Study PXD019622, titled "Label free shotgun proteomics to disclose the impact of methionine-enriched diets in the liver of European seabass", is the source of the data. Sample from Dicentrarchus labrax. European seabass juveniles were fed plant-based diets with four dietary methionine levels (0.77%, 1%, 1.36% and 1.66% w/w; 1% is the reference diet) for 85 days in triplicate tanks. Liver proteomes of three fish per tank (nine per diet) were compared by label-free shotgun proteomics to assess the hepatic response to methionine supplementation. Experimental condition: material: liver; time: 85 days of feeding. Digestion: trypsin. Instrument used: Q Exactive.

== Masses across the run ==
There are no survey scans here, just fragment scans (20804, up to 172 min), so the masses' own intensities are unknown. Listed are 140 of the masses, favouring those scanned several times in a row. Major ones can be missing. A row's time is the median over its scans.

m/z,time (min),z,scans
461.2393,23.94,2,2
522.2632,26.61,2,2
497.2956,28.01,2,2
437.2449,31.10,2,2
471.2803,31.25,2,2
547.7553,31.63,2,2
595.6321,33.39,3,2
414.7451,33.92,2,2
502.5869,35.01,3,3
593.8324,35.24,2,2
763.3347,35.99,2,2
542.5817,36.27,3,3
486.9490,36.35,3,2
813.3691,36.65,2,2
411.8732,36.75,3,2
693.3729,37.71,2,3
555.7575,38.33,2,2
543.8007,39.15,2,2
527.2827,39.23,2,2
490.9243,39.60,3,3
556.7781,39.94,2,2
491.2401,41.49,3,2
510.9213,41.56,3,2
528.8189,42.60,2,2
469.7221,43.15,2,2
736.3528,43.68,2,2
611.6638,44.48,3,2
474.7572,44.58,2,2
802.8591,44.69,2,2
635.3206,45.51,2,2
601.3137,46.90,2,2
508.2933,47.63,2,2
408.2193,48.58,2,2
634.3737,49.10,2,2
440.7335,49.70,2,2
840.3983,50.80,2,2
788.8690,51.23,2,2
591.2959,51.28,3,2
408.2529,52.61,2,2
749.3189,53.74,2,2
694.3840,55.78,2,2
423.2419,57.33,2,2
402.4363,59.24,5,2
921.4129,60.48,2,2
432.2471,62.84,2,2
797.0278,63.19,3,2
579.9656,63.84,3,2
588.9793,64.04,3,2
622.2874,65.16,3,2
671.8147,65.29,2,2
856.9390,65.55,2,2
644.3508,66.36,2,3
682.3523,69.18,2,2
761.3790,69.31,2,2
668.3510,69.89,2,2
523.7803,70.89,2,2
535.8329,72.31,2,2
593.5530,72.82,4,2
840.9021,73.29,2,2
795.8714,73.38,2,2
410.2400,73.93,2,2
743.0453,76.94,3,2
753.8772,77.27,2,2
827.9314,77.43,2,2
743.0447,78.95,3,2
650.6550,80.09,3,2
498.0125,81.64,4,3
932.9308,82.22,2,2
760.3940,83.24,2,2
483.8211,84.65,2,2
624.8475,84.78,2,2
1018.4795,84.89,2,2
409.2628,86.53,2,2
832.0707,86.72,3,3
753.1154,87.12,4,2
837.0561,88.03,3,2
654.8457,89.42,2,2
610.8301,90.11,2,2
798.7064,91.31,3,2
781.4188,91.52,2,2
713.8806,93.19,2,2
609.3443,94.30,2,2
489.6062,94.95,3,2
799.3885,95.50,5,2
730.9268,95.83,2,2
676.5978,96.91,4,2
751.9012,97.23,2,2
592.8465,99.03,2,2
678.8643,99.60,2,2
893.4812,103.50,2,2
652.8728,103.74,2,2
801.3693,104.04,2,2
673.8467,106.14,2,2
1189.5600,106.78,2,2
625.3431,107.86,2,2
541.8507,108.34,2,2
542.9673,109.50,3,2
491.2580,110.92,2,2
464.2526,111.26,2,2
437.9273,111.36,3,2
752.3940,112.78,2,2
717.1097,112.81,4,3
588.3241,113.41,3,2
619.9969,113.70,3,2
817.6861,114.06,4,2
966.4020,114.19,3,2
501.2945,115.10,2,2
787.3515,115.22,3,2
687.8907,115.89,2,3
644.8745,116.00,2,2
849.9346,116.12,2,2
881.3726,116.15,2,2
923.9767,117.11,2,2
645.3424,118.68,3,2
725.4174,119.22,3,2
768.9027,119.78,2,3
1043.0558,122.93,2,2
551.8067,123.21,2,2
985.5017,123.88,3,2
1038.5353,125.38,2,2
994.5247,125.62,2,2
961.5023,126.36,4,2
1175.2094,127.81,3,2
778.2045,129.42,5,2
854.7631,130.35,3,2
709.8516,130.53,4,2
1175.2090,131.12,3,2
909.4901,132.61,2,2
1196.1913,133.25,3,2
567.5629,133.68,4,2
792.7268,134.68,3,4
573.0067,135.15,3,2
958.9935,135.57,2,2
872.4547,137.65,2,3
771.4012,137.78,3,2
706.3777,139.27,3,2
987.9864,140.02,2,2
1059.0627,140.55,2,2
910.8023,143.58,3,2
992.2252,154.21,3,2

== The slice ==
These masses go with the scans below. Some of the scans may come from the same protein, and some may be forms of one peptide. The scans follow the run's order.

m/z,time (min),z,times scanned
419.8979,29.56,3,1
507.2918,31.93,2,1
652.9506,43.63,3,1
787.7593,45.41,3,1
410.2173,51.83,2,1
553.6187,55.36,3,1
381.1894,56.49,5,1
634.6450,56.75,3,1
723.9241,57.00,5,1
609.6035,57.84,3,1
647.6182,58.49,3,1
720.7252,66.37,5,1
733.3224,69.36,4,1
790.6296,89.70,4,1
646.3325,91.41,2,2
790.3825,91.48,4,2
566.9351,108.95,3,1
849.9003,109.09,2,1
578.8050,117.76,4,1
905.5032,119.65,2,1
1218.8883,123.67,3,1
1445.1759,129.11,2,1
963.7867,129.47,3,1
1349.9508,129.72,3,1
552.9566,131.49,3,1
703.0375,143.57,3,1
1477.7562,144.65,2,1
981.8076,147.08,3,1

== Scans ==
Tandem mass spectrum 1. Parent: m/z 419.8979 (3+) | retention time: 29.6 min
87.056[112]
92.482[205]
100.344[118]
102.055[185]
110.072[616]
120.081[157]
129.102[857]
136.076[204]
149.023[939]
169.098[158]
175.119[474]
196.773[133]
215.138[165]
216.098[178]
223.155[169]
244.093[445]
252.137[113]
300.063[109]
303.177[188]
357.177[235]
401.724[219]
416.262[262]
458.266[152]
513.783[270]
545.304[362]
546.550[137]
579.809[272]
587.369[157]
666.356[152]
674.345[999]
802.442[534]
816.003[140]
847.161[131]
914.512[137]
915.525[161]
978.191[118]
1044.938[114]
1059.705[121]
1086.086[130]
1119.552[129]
Proposed sequence: VNELKEELQR
Confidence: confident
Source protein: Heterogeneous nuclear ribonucleoprotein U-like 1 (hnrnpul1, A0A8P4KHD6)
Annotation:
ion	m/z
Imm-N	87.06
Imm-E	102.06
y1	175.12
y2	303.18
int NEL	357.18
y6++	401.72
y3	416.26
y7++	458.27
y8-H2O++	513.78
y4	545.30
y9++	579.81
y5	674.35
y6	802.44
y7	915.53

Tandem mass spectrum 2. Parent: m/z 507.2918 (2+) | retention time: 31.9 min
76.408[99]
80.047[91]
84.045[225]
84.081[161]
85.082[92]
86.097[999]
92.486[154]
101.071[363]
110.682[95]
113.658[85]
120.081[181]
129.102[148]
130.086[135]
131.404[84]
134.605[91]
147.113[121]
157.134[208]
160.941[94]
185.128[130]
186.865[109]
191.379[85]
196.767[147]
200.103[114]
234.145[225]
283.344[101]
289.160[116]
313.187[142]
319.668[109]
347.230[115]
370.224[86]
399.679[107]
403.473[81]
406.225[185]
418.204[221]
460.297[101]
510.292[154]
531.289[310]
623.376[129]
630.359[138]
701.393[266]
Proposed sequence: IAQAVLENR
Confidence: confident
Source protein: Complex I assembly factor ACAD9, mitochondrial (acad9, A0A8C4E509)
Annotation:
ion	m/z
Imm-E-H2O	84.05
Imm-L/I	86.10
Imm-Q	101.07
a2	157.13
b2	185.13
int AQ	200.10
y2	289.16
b3	313.19
y7-H2O++	406.23
y3	418.20
y4	531.29
y5	630.36
y6	701.39

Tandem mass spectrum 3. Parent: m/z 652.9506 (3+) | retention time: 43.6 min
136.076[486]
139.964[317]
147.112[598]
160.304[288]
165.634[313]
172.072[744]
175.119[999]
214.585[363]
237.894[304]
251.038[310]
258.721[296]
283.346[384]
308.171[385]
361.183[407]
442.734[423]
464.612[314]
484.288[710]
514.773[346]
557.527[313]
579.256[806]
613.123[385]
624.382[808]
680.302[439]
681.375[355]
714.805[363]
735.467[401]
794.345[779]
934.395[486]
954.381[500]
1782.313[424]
Proposed sequence: NGIGIHM[+15.9949]YTC[+57.0215]NTSMADR
Confidence: probable
Source protein: Homogentisate 1,2-dioxygenase (HGD, E6ZIJ5)
Annotation:
ion	m/z
Imm-Y	136.08
b2	172.07
y1	175.12
int GIH	308.17
y3	361.18
y5	579.26
y6	680.30
y7	794.35
y8	954.38

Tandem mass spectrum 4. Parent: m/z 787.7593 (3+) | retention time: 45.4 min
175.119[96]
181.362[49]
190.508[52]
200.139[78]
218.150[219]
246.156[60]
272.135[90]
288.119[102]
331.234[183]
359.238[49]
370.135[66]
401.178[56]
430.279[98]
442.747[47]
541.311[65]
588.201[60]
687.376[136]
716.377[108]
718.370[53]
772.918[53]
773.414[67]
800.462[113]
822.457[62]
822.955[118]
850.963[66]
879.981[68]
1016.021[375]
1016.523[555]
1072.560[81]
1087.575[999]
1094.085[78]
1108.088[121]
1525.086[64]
Proposed sequence: RDEAQRPGHVSVVIVGGTGDLAK
Confidence: probable
Source protein: GDH/6PGL endoplasmic bifunctional protein (h6pd, A0A8P4G5N0)
Annotation:
ion	m/z
y2-H2O	200.14
y2	218.15
b2	272.14
y3	331.23
b3	401.18
b13++	716.38
y8	718.37
b14++	772.92
b14++ isotope	773.41
b15++	822.46
b15++ isotope	822.96
b16++	850.96
b20++	1016.02
b20++ isotope	1016.52
b21++	1072.56
y22-H2O++	1094.09
b22++	1108.09

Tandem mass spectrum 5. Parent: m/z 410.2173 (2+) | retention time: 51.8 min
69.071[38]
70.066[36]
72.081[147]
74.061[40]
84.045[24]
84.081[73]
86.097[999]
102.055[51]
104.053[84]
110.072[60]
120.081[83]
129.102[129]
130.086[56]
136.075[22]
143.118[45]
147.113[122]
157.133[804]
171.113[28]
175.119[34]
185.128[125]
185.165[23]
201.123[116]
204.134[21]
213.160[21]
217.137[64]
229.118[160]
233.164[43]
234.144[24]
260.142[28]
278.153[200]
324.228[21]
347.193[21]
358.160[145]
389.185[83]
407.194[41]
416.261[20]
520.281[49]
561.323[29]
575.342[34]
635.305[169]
Proposed sequence: AIDLEMK
Confidence: confident
Source protein: Annexin (anxa1a, A0A8P4KE11)
Annotation:
ion	m/z
Imm-E-H2O	84.05
Imm-K-NH3	84.08
Imm-L/I	86.10
Imm-E	102.06
Imm-M	104.05
y1-H2O	129.10
y1-NH3	130.09
y1	147.11
a2	157.13
b2	185.13
int ID-CO	201.12
int ID	229.12
y2-H2O	260.14
y2	278.15
int DLE	358.16
y3-H2O	389.19
y3	407.19
y4	520.28
y5	635.31

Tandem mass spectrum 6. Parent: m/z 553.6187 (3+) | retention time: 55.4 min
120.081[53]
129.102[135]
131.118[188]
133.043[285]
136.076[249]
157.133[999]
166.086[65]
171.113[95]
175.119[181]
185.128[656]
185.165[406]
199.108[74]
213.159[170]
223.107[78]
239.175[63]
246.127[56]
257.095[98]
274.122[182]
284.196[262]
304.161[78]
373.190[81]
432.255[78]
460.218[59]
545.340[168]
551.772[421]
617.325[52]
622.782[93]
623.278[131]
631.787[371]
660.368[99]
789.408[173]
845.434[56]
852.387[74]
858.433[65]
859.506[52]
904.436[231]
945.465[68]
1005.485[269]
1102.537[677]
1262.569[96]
Proposed sequence: AIVIC[+57.0215]PTDEDLKER
Confidence: confident
Source protein: Heterogeneous nuclear ribonucleoprotein U-like 1 (hnrnpul1, A0A8P4KHD6)
Annotation:
ion	m/z
Imm-C(cam)	133.04
a2	157.13
int PT-CO	171.11
y1	175.12
b2	185.13
int IV-CO	185.17
int PT	199.11
int IV	213.16
int IC[+57.0215]-CO	246.13
int IC[+57.0215]	274.12
b3	284.20
y2	304.16
int VIC[+57.0215]	373.19
y3	432.26
y4	545.34
y9++	551.77
y10-H2O++	622.78
y10-NH3++	623.28
y10++	631.79
y5	660.37
y6	789.41
y7	904.44
y8	1005.49
y9	1102.54
y10	1262.57

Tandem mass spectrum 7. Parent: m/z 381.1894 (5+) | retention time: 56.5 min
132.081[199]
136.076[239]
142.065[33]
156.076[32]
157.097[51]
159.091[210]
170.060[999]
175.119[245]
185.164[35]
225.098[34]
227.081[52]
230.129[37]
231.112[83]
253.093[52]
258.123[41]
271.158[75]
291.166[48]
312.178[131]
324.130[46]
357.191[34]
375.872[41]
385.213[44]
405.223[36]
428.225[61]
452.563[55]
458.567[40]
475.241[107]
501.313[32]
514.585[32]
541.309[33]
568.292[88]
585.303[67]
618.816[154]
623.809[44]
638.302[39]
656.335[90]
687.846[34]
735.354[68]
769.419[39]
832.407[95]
Proposed sequence: WGVADHTFRPPYYHR
Confidence: confident
Source protein: Homogentisate 1,2-dioxygenase (HGD, E6ZIJ5)
Annotation:
ion	m/z
Imm-Y	136.08
Imm-W	159.09
y1	175.12
y2	312.18
int ADH	324.13
int TFR	405.22
y10+++	458.57
y3	475.24
y8++	568.29
y9++	618.82
b11-H2O++	623.81
y4	638.30
y5	735.35
y6	832.41
Probable second peptide in the scan: QFVLDLHSGK/3 at m/z 381.88, with y3 291.17, y4 428.23, y5 541.31, y6 656.34, y7 769.42

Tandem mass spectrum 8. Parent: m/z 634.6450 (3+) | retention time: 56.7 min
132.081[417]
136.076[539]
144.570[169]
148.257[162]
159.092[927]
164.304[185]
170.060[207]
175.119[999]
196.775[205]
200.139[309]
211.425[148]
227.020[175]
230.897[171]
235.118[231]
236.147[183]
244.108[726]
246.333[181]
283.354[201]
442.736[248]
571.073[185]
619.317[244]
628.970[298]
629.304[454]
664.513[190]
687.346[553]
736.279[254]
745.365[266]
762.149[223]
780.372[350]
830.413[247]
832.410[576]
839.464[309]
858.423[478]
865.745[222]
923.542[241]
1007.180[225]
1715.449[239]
Proposed sequence: WGVADHTFRPPYYHR
Confidence: probable
Source protein: Homogentisate 1,2-dioxygenase (HGD, E6ZIJ5)
Annotation:
ion	m/z
Imm-Y	136.08
Imm-W	159.09
y1	175.12
b2	244.11
precursor-NH3+++	628.97
precursor-NH3+++ isotope	629.30
y10++	687.35
y12++	780.37
y6	832.41
y14++	858.42

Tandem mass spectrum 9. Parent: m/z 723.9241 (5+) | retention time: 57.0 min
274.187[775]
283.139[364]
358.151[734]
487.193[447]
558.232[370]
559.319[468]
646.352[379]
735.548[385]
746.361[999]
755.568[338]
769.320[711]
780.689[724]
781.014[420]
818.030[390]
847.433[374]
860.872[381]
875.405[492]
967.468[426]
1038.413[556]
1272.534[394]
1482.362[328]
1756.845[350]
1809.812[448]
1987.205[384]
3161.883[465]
Proposed sequence: GHYEAKEEGFQPGGASLHSIM[+15.9949]TPHGPDGEC[+57.0215]FEK
Confidence: probable
Source protein: Homogentisate 1,2-dioxygenase (HGD, E6ZIJ5)
Annotation:
ion	m/z
int QPG	283.14
b3	358.15
b4	487.19
b5	558.23
y6	769.32
y22+++	780.69
y15++	860.87
y9	1038.41
y11	1272.53

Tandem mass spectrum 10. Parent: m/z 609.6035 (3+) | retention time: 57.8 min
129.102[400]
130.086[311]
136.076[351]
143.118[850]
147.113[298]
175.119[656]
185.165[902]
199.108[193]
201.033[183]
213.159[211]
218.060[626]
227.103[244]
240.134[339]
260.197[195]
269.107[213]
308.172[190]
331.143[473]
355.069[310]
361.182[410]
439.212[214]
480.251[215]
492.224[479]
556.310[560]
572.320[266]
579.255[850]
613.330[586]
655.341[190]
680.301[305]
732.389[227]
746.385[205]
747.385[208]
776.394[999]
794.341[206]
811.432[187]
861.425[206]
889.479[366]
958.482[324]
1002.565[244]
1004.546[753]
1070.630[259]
Compared with scan 3, this peptide measures about 130.04 Da lighter. Recurring here: that scan's y1, y3, y5, y6 and y7.
Proposed sequence: GIGIHMYTC[+57.0215]NTSMADR
Confidence: probable
Source protein: Homogentisate 1,2-dioxygenase (HGD, E6ZIJ5)
Annotation:
ion	m/z
Imm-Y	136.08
a2	143.12
y1	175.12
int GIH	308.17
y3	361.18
int GIHM	439.21
y4	492.22
y5	579.26
y6	680.30
y7	794.34

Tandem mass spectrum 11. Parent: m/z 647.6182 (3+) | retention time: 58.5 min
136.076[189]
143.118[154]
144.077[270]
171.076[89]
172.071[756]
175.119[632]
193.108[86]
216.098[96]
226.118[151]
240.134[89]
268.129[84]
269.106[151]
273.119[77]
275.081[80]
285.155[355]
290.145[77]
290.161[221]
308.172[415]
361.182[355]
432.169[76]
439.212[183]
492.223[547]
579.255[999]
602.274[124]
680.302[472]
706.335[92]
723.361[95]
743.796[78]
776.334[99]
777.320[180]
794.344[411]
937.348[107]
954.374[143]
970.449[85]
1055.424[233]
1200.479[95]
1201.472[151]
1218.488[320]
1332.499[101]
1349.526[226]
Relative to scan 3, this peptide measures about 16.00 Da lighter. Shared peaks include scan 3's b2, y1, y3, y5, y6, y7 and y8.
Proposed sequence: NGIGIHMYTC[+57.0215]NTSMADR
Confidence: confident
Source protein: Homogentisate 1,2-dioxygenase (HGD, E6ZIJ5)
Annotation:
ion	m/z
Imm-Y	136.08
a2	144.08
b2	172.07
y1	175.12
int NT	216.10
b3-NH3	268.13
int HM	269.11
y2-NH3	273.12
int C[+57.0215]N	275.08
b3	285.16
y2	290.15
int GIH	308.17
y3	361.18
int HMY	432.17
int GIHM	439.21
y4	492.22
y5	579.26
y6	680.30
b7-NH3	706.34
b7	723.36
y12++	743.80
y7-H2O	776.33
y7-NH3	777.32
y7	794.34
y8-NH3	937.35
y8	954.37
b9-NH3	970.45
y9	1055.42
y10-H2O	1200.48
y10	1218.49
y11-NH3	1332.50
y11	1349.53

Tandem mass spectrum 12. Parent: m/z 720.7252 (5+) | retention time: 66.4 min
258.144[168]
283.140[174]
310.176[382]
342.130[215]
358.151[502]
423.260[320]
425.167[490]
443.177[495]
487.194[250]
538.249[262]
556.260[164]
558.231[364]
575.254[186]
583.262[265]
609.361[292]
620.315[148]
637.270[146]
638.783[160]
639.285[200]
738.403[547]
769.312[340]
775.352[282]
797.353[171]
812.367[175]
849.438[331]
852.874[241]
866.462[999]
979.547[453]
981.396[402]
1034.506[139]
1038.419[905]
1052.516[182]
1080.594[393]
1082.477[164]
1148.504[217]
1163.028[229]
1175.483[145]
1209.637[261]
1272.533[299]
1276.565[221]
Compared with scan 9, the neutral mass is about 15.99 Da lighter. Shared peaks include scan 9's b3, b4, b5, y6, y9 and y11. Shifted by that mass, divided by the ion's charge: scan 9's y15++ to 852.87, y22+++ to 775.35.
Proposed sequence: GHYEAKEEGFQPGGASLHSIMTPHGPDGEC[+57.0215]FEK
Confidence: probable
Source protein: Homogentisate 1,2-dioxygenase (HGD, E6ZIJ5)
Annotation:
ion	m/z
y2-H2O	258.14
int QPG	283.14
b3	358.15
b4	487.19
b5	558.23
y4	583.26
b11++	638.78
b11++ isotope	639.29
y6	769.31
y22+++	775.35
b7-H2O	797.35
y15++	852.87
y8	981.40
y9	1038.42
b10	1148.50
y10	1175.48
y11	1272.53
b11	1276.57

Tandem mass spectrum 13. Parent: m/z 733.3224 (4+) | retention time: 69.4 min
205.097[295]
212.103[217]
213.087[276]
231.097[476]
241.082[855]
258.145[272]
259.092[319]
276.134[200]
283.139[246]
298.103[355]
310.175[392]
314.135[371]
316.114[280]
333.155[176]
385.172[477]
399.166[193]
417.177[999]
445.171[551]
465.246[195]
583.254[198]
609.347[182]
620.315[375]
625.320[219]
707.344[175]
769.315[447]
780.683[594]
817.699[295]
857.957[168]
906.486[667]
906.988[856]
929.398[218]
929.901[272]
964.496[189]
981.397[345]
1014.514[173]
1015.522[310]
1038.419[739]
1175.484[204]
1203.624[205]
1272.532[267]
Against scan 9, this peptide measures about 685.32 Da lighter. Shared peaks include that scan's y6, y9, y11 and y22+++.
Proposed sequence: EEGFQPGGASLHSIM[+15.9949]TPHGPDGEC[+57.0215]FEK
Confidence: probable
Source protein: Homogentisate 1,2-dioxygenase (HGD, E6ZIJ5)
Annotation:
ion	m/z
int GF	205.10
int PGG	212.10
int PD	213.09
a2	231.10
b2-H2O	241.08
y2-H2O	258.15
b2	259.09
int FQ	276.13
int QPG	283.14
b3-H2O	298.10
b3	316.11
int GFQ	333.16
b4-H2O	445.17
y4	583.25
y6	769.32
y22+++	780.68
y16++	929.40
y16++ isotope	929.90
y8	981.40
y9	1038.42
y10	1175.48
y11	1272.53

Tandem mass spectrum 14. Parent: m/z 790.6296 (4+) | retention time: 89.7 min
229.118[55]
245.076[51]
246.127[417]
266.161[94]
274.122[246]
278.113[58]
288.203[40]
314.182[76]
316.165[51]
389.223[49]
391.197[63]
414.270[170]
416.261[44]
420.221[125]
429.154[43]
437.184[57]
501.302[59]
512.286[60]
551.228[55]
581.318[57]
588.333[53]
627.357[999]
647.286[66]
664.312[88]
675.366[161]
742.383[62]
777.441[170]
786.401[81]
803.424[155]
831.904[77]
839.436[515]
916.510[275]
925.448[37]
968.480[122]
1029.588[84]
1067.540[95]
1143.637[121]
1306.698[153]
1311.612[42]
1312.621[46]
Proposed sequence: HKPFAPVPC[+57.0215]GNLTENWN[+0.9840]EVEPDPNQLR
Confidence: probable
Source protein: Homogentisate 1,2-dioxygenase (HGD, E6ZIJ5)
Annotation:
ion	m/z
int EV	229.12
int N[+0.9840]E	245.08
b2	266.16
y2	288.20
y5++	314.18
int PFA	316.17
b7++	389.22
y3	416.26
y7++	420.22
int PC[+57.0215]GN	429.15
int PFAPV	512.29
b5	581.32
y5	627.36
y6	742.38
b7	777.44
b15++	831.90
y7	839.44
y8	968.48
y9	1067.54
y11	1311.61
y11 isotope	1312.62

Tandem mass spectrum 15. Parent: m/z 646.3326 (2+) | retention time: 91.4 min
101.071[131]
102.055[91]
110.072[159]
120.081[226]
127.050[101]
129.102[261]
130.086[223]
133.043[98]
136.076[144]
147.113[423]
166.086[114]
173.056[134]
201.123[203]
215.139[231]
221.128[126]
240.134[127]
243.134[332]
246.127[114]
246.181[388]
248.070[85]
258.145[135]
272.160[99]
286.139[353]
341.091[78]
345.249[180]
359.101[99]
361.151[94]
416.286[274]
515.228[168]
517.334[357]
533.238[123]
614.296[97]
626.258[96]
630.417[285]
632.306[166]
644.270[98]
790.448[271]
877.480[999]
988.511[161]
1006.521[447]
Proposed sequence: GDIESC[+57.0215]LTAVVK
Confidence: confident
Source protein: Annexin (anxa1a, A0A8P4KE11)
Annotation:
ion	m/z
Imm-E	102.06
y1-H2O	129.10
y1-NH3	130.09
Imm-C(cam)	133.04
y1	147.11
b2	173.06
int LT	215.14
int IE	243.13
y2	246.18
int SC[+57.0215]	248.07
a3	258.15
int TAV	272.16
b3	286.14
y3	345.25
int SC[+57.0215]L	361.15
y4	416.29
y5	517.33
y6	630.42
y7	790.45
y8	877.48
y9-H2O	988.51
y9	1006.52

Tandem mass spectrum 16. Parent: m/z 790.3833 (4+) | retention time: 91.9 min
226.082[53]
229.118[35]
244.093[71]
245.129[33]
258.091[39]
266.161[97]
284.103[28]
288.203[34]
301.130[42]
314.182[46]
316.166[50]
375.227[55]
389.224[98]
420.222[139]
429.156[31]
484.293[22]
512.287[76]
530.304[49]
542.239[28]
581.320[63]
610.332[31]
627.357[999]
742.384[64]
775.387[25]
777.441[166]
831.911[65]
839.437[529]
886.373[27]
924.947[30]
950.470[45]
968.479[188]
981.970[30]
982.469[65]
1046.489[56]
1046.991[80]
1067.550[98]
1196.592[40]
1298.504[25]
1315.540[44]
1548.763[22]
Compared with scan 14, this peptide measures about 0.99 Da lighter. Recurring here: scan 14's y2, y5, y5++, y6, y7, y7++, y8 and y9.
Proposed sequence: HKPFAPVPC[+57.0215]GNLTENWNEVEPDPNQLR
Confidence: confident
Source protein: Homogentisate 1,2-dioxygenase (HGD, E6ZIJ5)
Annotation:
ion	m/z
int EN-H2O	226.08
int EV	229.12
int EN	244.09
int PF	245.13
int PC[+57.0215]	258.09
b2	266.16
y2	288.20
int NW	301.13
y5++	314.18
int PFA	316.17
b7++	389.22
y7++	420.22
int PC[+57.0215]GN	429.16
int PFAPV	512.29
y4	530.30
int PC[+57.0215]GNL	542.24
b5	581.32
y5-NH3	610.33
y5	627.36
y6	742.38
b7	777.44
b15++	831.91
y7	839.44
b16++	924.95
y8-H2O	950.47
y8	968.48
b17++	981.97
b17++ isotope	982.47
b18++	1046.49
b18++ isotope	1046.99
y9	1067.55
y10	1196.59
b14	1548.76

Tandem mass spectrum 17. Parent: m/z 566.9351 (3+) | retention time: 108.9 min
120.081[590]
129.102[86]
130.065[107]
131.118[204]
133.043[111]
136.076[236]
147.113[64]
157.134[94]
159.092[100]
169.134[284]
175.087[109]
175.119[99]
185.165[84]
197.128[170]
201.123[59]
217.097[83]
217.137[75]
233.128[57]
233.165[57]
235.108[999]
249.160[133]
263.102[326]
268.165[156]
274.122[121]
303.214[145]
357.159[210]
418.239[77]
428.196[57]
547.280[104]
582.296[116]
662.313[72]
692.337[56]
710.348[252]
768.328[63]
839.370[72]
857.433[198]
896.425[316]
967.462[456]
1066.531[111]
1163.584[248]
Proposed sequence: DFLC[+57.0215]PVAWYEDRK
Confidence: confident
Source protein: Homogentisate 1,2-dioxygenase (HGD, E6ZIJ5)
Annotation:
ion	m/z
Imm-F	120.08
y1-H2O	129.10
Imm-C(cam)	133.04
Imm-Y	136.08
y1	147.11
Imm-W	159.09
int PV-CO	169.13
int PV	197.13
a2	235.11
b2	263.10
int PVA	268.17
int LC[+57.0215]	274.12
y2	303.21
int C[+57.0215]PV	357.16
y3	418.24
int C[+57.0215]PVA	428.20
y4	547.28
y9++	582.30
y10++	662.31
y5-H2O	692.34
y5	710.35
b12-NH3++	768.33
y6	896.43
y7	967.46
y8	1066.53
y9	1163.58

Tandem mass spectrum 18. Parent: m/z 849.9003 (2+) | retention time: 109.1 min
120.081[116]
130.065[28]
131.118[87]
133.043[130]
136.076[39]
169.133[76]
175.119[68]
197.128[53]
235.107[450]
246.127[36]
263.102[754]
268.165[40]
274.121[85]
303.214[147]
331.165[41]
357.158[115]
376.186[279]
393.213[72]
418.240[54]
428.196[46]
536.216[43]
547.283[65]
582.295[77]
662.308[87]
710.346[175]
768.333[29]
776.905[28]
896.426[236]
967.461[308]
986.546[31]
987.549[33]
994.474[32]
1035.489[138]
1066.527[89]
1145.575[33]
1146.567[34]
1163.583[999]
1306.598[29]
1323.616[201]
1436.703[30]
The same neutral mass as scan 17, at another charge and at about the same time. Recurring here: scan 17's y4, y5, y6, y7, y8, y9, y9++ and y10++.
Proposed sequence: DFLC[+57.0215]PVAWYEDRK
Confidence: confident
Source protein: Homogentisate 1,2-dioxygenase (HGD, E6ZIJ5)
Annotation:
ion	m/z
Imm-F	120.08
Imm-C(cam)	133.04
Imm-Y	136.08
int PV-CO	169.13
int PV	197.13
a2	235.11
int LC[+57.0215]-CO	246.13
b2	263.10
int PVA	268.17
int LC[+57.0215]	274.12
y2	303.21
int C[+57.0215]PV	357.16
b3	376.19
y3	418.24
int C[+57.0215]PVA	428.20
b4	536.22
y4	547.28
y9++	582.30
y10++	662.31
y5	710.35
b12-NH3++	768.33
y6	896.43
y7	967.46
y8	1066.53
y9-H2O	1145.58
y9-NH3	1146.57
y9	1163.58
y10-NH3	1306.60
y10	1323.62
y11	1436.70

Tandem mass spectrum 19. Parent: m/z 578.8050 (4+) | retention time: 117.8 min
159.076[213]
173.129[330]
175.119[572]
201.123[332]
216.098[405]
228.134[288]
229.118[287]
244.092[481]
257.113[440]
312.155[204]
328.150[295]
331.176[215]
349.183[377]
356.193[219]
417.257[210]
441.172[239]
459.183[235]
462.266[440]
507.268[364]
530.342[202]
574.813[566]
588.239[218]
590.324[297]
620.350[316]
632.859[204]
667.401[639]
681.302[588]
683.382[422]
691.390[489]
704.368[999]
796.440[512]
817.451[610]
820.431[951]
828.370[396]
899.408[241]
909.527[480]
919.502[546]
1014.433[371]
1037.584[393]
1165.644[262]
Proposed sequence: none found

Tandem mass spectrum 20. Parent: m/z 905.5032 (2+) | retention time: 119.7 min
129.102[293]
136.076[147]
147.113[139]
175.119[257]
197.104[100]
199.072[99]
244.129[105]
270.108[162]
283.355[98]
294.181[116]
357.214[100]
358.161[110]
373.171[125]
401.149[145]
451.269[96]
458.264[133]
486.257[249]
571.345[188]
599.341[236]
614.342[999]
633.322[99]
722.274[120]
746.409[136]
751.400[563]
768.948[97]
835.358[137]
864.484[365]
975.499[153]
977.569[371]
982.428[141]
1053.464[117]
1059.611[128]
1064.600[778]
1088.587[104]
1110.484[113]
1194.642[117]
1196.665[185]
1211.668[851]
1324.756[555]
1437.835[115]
Proposed sequence: not identified

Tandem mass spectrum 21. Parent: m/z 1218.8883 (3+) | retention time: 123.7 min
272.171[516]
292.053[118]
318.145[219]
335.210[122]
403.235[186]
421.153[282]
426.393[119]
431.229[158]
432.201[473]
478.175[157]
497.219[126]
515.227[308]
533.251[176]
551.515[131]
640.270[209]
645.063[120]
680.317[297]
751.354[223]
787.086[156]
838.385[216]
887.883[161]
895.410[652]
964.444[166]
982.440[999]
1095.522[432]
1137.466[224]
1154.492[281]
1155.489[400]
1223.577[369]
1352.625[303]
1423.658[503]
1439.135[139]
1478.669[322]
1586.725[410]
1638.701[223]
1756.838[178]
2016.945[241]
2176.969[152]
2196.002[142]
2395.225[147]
Proposed sequence: C[+57.0215]PGSLPEGQNNPQVC[+57.0215]PYGLYAEQLSGSAFTC[+57.0215]PR
Confidence: confident
Source protein: Homogentisate 1,2-dioxygenase (HGD, E6ZIJ5)
Annotation:
ion	m/z
y2	272.17
int PYG	318.15
int C[+57.0215]PY	421.15
int PYGL	431.23
y3	432.20
int C[+57.0215]PYG	478.18
b5-H2O	497.22
b5	515.23
y4	533.25
int PEGQNN	640.27
y5	680.32
y6	751.35
y7	838.39
y8	895.41
y9	982.44
y10	1095.52
b11-NH3	1137.47
b11	1154.49
b11 isotope	1155.49
y11	1223.58
y12	1352.63
y13	1423.66
b14	1478.67
y14	1586.73
b15	1638.70
y16	1756.84
y18	2016.95
y19	2176.97

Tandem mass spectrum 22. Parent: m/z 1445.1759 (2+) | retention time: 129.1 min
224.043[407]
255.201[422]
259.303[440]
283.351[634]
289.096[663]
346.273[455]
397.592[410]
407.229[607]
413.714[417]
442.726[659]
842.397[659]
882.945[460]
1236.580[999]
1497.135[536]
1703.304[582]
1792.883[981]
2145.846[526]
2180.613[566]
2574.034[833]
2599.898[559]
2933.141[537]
Proposed sequence: LFAC[+57.0215]QQDFSPFNVVAWHGNYTPYK
Confidence: possible
Source protein: Homogentisate 1,2-dioxygenase (HGD, E6ZIJ5), if the peptide is right
Annotation:
ion	m/z
y3	407.23
y7	842.40
y10	1236.58
y15	1792.88

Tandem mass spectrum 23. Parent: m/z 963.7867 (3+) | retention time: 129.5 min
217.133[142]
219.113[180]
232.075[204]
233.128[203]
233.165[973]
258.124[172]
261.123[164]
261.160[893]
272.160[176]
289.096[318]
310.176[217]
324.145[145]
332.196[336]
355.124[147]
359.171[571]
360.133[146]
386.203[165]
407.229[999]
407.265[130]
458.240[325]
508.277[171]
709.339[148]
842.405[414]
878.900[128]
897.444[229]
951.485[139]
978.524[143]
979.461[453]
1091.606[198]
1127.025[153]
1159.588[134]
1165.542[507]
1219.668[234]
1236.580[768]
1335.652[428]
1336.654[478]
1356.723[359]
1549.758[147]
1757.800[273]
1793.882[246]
Proposed sequence: LFAC[+57.0215]QQDFSPFNVVAWHGNYTPYK
Confidence: probable
Source protein: Homogentisate 1,2-dioxygenase (HGD, E6ZIJ5)
Annotation:
ion	m/z
int FA	219.11
int AC[+57.0215]	232.08
int PY-CO	233.13
a2	233.17
int AW	258.12
int PY	261.12
b2	261.16
int C[+57.0215]Q	289.10
y2	310.18
int WH	324.15
b3	332.20
int PFN	359.17
int AC[+57.0215]Q	360.13
y3	407.23
int PFNV	458.24
y4	508.28
y7	842.41
y8	979.46
y19-NH3++	1127.03
y9	1165.54
y10	1236.58
y11	1335.65
y11 isotope	1336.65

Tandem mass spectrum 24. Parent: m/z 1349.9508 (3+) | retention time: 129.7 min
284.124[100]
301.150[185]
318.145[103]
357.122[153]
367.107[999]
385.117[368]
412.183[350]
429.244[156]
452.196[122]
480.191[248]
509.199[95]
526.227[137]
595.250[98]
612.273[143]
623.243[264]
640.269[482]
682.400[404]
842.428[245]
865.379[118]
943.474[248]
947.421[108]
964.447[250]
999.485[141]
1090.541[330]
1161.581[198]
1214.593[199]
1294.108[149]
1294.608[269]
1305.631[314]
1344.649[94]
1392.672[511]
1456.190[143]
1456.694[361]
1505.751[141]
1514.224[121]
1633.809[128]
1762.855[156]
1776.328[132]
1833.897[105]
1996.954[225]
Proposed sequence: C[+39.9949]PGSLPEGQNNPQVC[+57.0215]PYGLYAEQLSGSAFTC[+57.0215]PRPANK
Confidence: unlikely
Source protein: Homogentisate 1,2-dioxygenase (HGD, E6ZIJ5), if the peptide is right
Annotation:
ion	m/z
int PEG	284.12
int PYG	318.15
a4	357.12
b4-H2O	367.11
b4	385.12
int PEGQ	412.18
y4	429.24
b5-H2O	480.19
int PEGQN	526.23
b6	595.25
int PEGQNN	640.27
y6	682.40
y7	842.43
y8	943.47
y9	1090.54
y10	1161.58
y23++	1294.11
y23++ isotope	1294.61
y12	1305.63
y13	1392.67
y26++	1456.19
y26++ isotope	1456.69
y14	1505.75
y15	1633.81
y16	1762.86
y17	1833.90
y18	1996.95

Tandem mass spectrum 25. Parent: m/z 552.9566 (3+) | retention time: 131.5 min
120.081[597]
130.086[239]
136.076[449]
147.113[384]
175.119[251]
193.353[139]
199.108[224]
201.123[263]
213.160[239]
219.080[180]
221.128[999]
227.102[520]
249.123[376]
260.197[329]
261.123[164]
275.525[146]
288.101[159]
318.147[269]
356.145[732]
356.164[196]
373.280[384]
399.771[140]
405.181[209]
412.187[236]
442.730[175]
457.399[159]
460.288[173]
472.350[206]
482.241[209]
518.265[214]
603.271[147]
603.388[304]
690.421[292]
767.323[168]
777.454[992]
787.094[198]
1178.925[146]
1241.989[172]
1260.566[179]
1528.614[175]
Proposed sequence: TFYPEEISSMVLLK
Confidence: possible
Competing matches: TFYPEEISSMVLIK (possible)
The I/L forms fit the peaks equally well.
Source protein: a variant or close relative of Heat shock protein 8 (A0A8P4KLS4)
Annotation for the leading candidate:
ion	m/z
Imm-F	120.08
y1-NH3	130.09
Imm-Y	136.08
y1	147.11
int PE-CO	199.11
int IS	201.12
int VL	213.16
int SM	219.08
a2	221.13
int PE	227.10
b2	249.12
y2	260.20
int YP	261.12
int SMV	318.15
int PEE	356.15
y3	373.28
int SSMV	405.18
b3	412.19
y4	472.35
y5	603.39
y6	690.42
b6	767.32
y7	777.45

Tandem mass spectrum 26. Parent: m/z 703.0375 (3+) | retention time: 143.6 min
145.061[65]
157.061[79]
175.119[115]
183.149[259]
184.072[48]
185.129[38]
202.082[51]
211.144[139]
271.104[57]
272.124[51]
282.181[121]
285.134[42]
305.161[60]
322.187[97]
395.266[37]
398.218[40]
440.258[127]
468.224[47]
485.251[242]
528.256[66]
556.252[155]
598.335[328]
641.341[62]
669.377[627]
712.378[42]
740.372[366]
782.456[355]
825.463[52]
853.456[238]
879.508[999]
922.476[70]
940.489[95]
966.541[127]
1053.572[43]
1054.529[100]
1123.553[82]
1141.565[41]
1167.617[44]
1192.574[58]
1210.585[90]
Proposed sequence: DGVFHLALSGGSSPLALYFR
Confidence: confident
Source protein: GDH/6PGL endoplasmic bifunctional protein (h6pd, A0A8P4G5N0)
Annotation:
ion	m/z
a2	145.06
y1	175.12
int PL-CO	183.15
int SGG-H2O	184.07
int LA	185.13
int SGG	202.08
int PL	211.14
b3	272.12
int PLA	282.18
int FH	285.13
y2-NH3	305.16
y2	322.19
int PLAL	395.27
int FHL	398.22
y7++	440.26
y3-NH3	468.22
y3	485.25
a5	528.26
b5	556.25
y4	598.34
y5	669.38
a7	712.38
b7	740.37
y6	782.46
a8	825.46
b8	853.46
y7	879.51
b9-H2O	922.48
b9	940.49
y8	966.54
y9	1053.57
b11	1054.53
b12-H2O	1123.55
b12	1141.57
y11	1167.62
b13-H2O	1210.59

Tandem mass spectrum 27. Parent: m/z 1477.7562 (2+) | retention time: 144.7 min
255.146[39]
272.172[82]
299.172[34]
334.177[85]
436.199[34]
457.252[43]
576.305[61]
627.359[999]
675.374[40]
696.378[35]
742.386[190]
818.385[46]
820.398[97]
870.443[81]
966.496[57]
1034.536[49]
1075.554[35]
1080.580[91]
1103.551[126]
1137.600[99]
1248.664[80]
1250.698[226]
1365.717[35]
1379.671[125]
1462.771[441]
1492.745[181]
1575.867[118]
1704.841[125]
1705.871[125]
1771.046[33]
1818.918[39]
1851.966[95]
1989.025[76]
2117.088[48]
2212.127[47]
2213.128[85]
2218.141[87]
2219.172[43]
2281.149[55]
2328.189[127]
Proposed sequence: GYILEVYGAHFELPDLGPIGAN[+0.9840]GLANPR
Confidence: confident
Source protein: Homogentisate 1,2-dioxygenase (HGD, E6ZIJ5)
Annotation:
ion	m/z
y2-NH3	255.15
y2	272.17
int LAN	299.17
b3	334.18
y4	457.25
b5	576.31
y6	627.36
b6	675.37
y7	742.39
y9	870.44
b9	966.50
a10	1075.55
y11	1080.58
b10	1103.55
y12	1137.60
y13	1250.70
y14	1365.72
b12	1379.67
y15	1462.77
b13	1492.75
y16	1575.87
b15	1704.84
y18	1851.97
y19	1989.03
y21	2117.09
b21	2213.13
b22	2328.19

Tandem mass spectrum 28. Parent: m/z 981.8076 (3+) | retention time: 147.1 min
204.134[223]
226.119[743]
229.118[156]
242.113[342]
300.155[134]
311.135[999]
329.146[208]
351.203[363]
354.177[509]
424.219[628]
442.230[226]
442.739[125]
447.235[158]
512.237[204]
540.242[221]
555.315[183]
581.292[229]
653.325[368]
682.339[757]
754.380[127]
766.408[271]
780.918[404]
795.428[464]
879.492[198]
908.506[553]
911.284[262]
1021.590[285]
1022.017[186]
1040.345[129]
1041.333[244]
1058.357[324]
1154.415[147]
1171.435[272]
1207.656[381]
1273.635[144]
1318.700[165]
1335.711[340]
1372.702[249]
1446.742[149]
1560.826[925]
Proposed sequence: C[+57.0215]FNN[+0.9840]SDGDFLIVPQQGEILITTEFGK
Confidence: possible
Competing matches: C[+57.0215]FN[+0.9840]NSDGDFLIVPQQGEILITTEFGK (possible)
These differ only in where the modification sits.
Source protein: Homogentisate 1,2-dioxygenase (HGD, E6ZIJ5)
Annotation for the leading candidate:
ion	m/z
y2	204.13
int PQ	226.12
int GEI	300.16
y3	351.20
int PQQ	354.18
int PQQGE	540.24
y5	581.29
int PQQGEI	653.33
y6	682.34
y14++	780.92
y7	795.43
y8	908.51
b8	911.28
y9	1021.59
b9-H2O	1040.35
b9-NH3	1041.33
b9	1058.36
b10-NH3	1154.42
b10	1171.44
y11	1207.66
y12-NH3	1318.70
y12	1335.71
y13-NH3	1446.74
y14	1560.83

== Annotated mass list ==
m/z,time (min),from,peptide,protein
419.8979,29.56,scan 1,VNELKEELQR,hnrnpul1
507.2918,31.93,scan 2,IAQAVLENR,acad9
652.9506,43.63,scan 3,NGIGIHM[+15.9949]YTC[+57.0215]NTSMADR,HGD
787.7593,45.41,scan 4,RDEAQRPGHVSVVIVGGTGDLAK,h6pd
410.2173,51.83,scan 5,AIDLEMK,anxa1a
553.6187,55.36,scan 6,AIVIC[+57.0215]PTDEDLKER,hnrnpul1
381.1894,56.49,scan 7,WGVADHTFRPPYYHR,HGD
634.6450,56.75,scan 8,WGVADHTFRPPYYHR,HGD
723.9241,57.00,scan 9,GHYEAKEEGFQPGGASLHSIM[+15.9949]TPHGPDGEC[+57.0215]FEK,HGD
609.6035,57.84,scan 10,GIGIHMYTC[+57.0215]NTSMADR,HGD
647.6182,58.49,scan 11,NGIGIHMYTC[+57.0215]NTSMADR,HGD
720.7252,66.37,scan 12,GHYEAKEEGFQPGGASLHSIMTPHGPDGEC[+57.0215]FEK,HGD
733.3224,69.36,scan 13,EEGFQPGGASLHSIM[+15.9949]TPHGPDGEC[+57.0215]FEK,HGD
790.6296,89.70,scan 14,HKPFAPVPC[+57.0215]GNLTENWN[+0.9840]EVEPDPNQLR,HGD
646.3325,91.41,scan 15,GDIESC[+57.0215]LTAVVK,anxa1a
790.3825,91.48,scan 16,HKPFAPVPC[+57.0215]GNLTENWNEVEPDPNQLR,HGD
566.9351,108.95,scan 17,DFLC[+57.0215]PVAWYEDRK,HGD
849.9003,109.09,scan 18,DFLC[+57.0215]PVAWYEDRK,HGD
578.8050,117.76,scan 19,unassigned,-
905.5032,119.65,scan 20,unassigned,-
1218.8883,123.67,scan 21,C[+57.0215]PGSLPEGQNNPQVC[+57.0215]PYGLYAEQLSGSAFTC[+57.0215]PR,HGD
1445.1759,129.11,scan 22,LFAC[+57.0215]QQDFSPFNVVAWHGNYTPYK (uncertain),"HGD, if the peptide is right"
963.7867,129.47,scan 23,LFAC[+57.0215]QQDFSPFNVVAWHGNYTPYK,HGD
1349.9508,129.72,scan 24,C[+39.9949]PGSLPEGQNNPQVC[+57.0215]PYGLYAEQLSGSAFTC[+57.0215]PRPANK (only a guess),"HGD, if the peptide is right"
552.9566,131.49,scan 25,TFYPEEISSMVLLK (I or L uncertain),a variant or close relative of Heat shock protein 8 (A0A8P4KLS4)
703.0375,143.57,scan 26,DGVFHLALSGGSSPLALYFR,h6pd
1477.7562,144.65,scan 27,GYILEVYGAHFELPDLGPIGAN[+0.9840]GLANPR,HGD
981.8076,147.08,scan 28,C[+57.0215]FNN[+0.9840]SDGDFLIVPQQGEILITTEFGK (site uncertain),HGD

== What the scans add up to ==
- Scans 1 and 6: 2 peptides of Heterogeneous nuclear ribonucleoprotein U-like 1 (hnrnpul1, A0A8P4KHD6). These scans cover residues 10-19 and 582-595 of its 869 residues.
- Scans 3, 7, 8, 9, 10, 11, 12, 13, 14, 16, 17, 18, 21, 23, 27 and 28: 11 peptides of Homogentisate 1,2-dioxygenase (HGD, E6ZIJ5). These scans cover residues 21-53, 70-96, 129-171, 198-238, 253-276, 322-336 and 348-380 of its 443 residues. Scans 22 and 24 may belong here too.
- Scans 4 and 26: 2 peptides of GDH/6PGL endoplasmic bifunctional protein (h6pd, A0A8P4G5N0). These scans cover residues 22-44 and 582-601 of its 791 residues.
- Scans 5 and 15: 2 peptides of Annexin (anxa1a, A0A8P4KE11). These scans cover residues 241-259 of its 337 residues.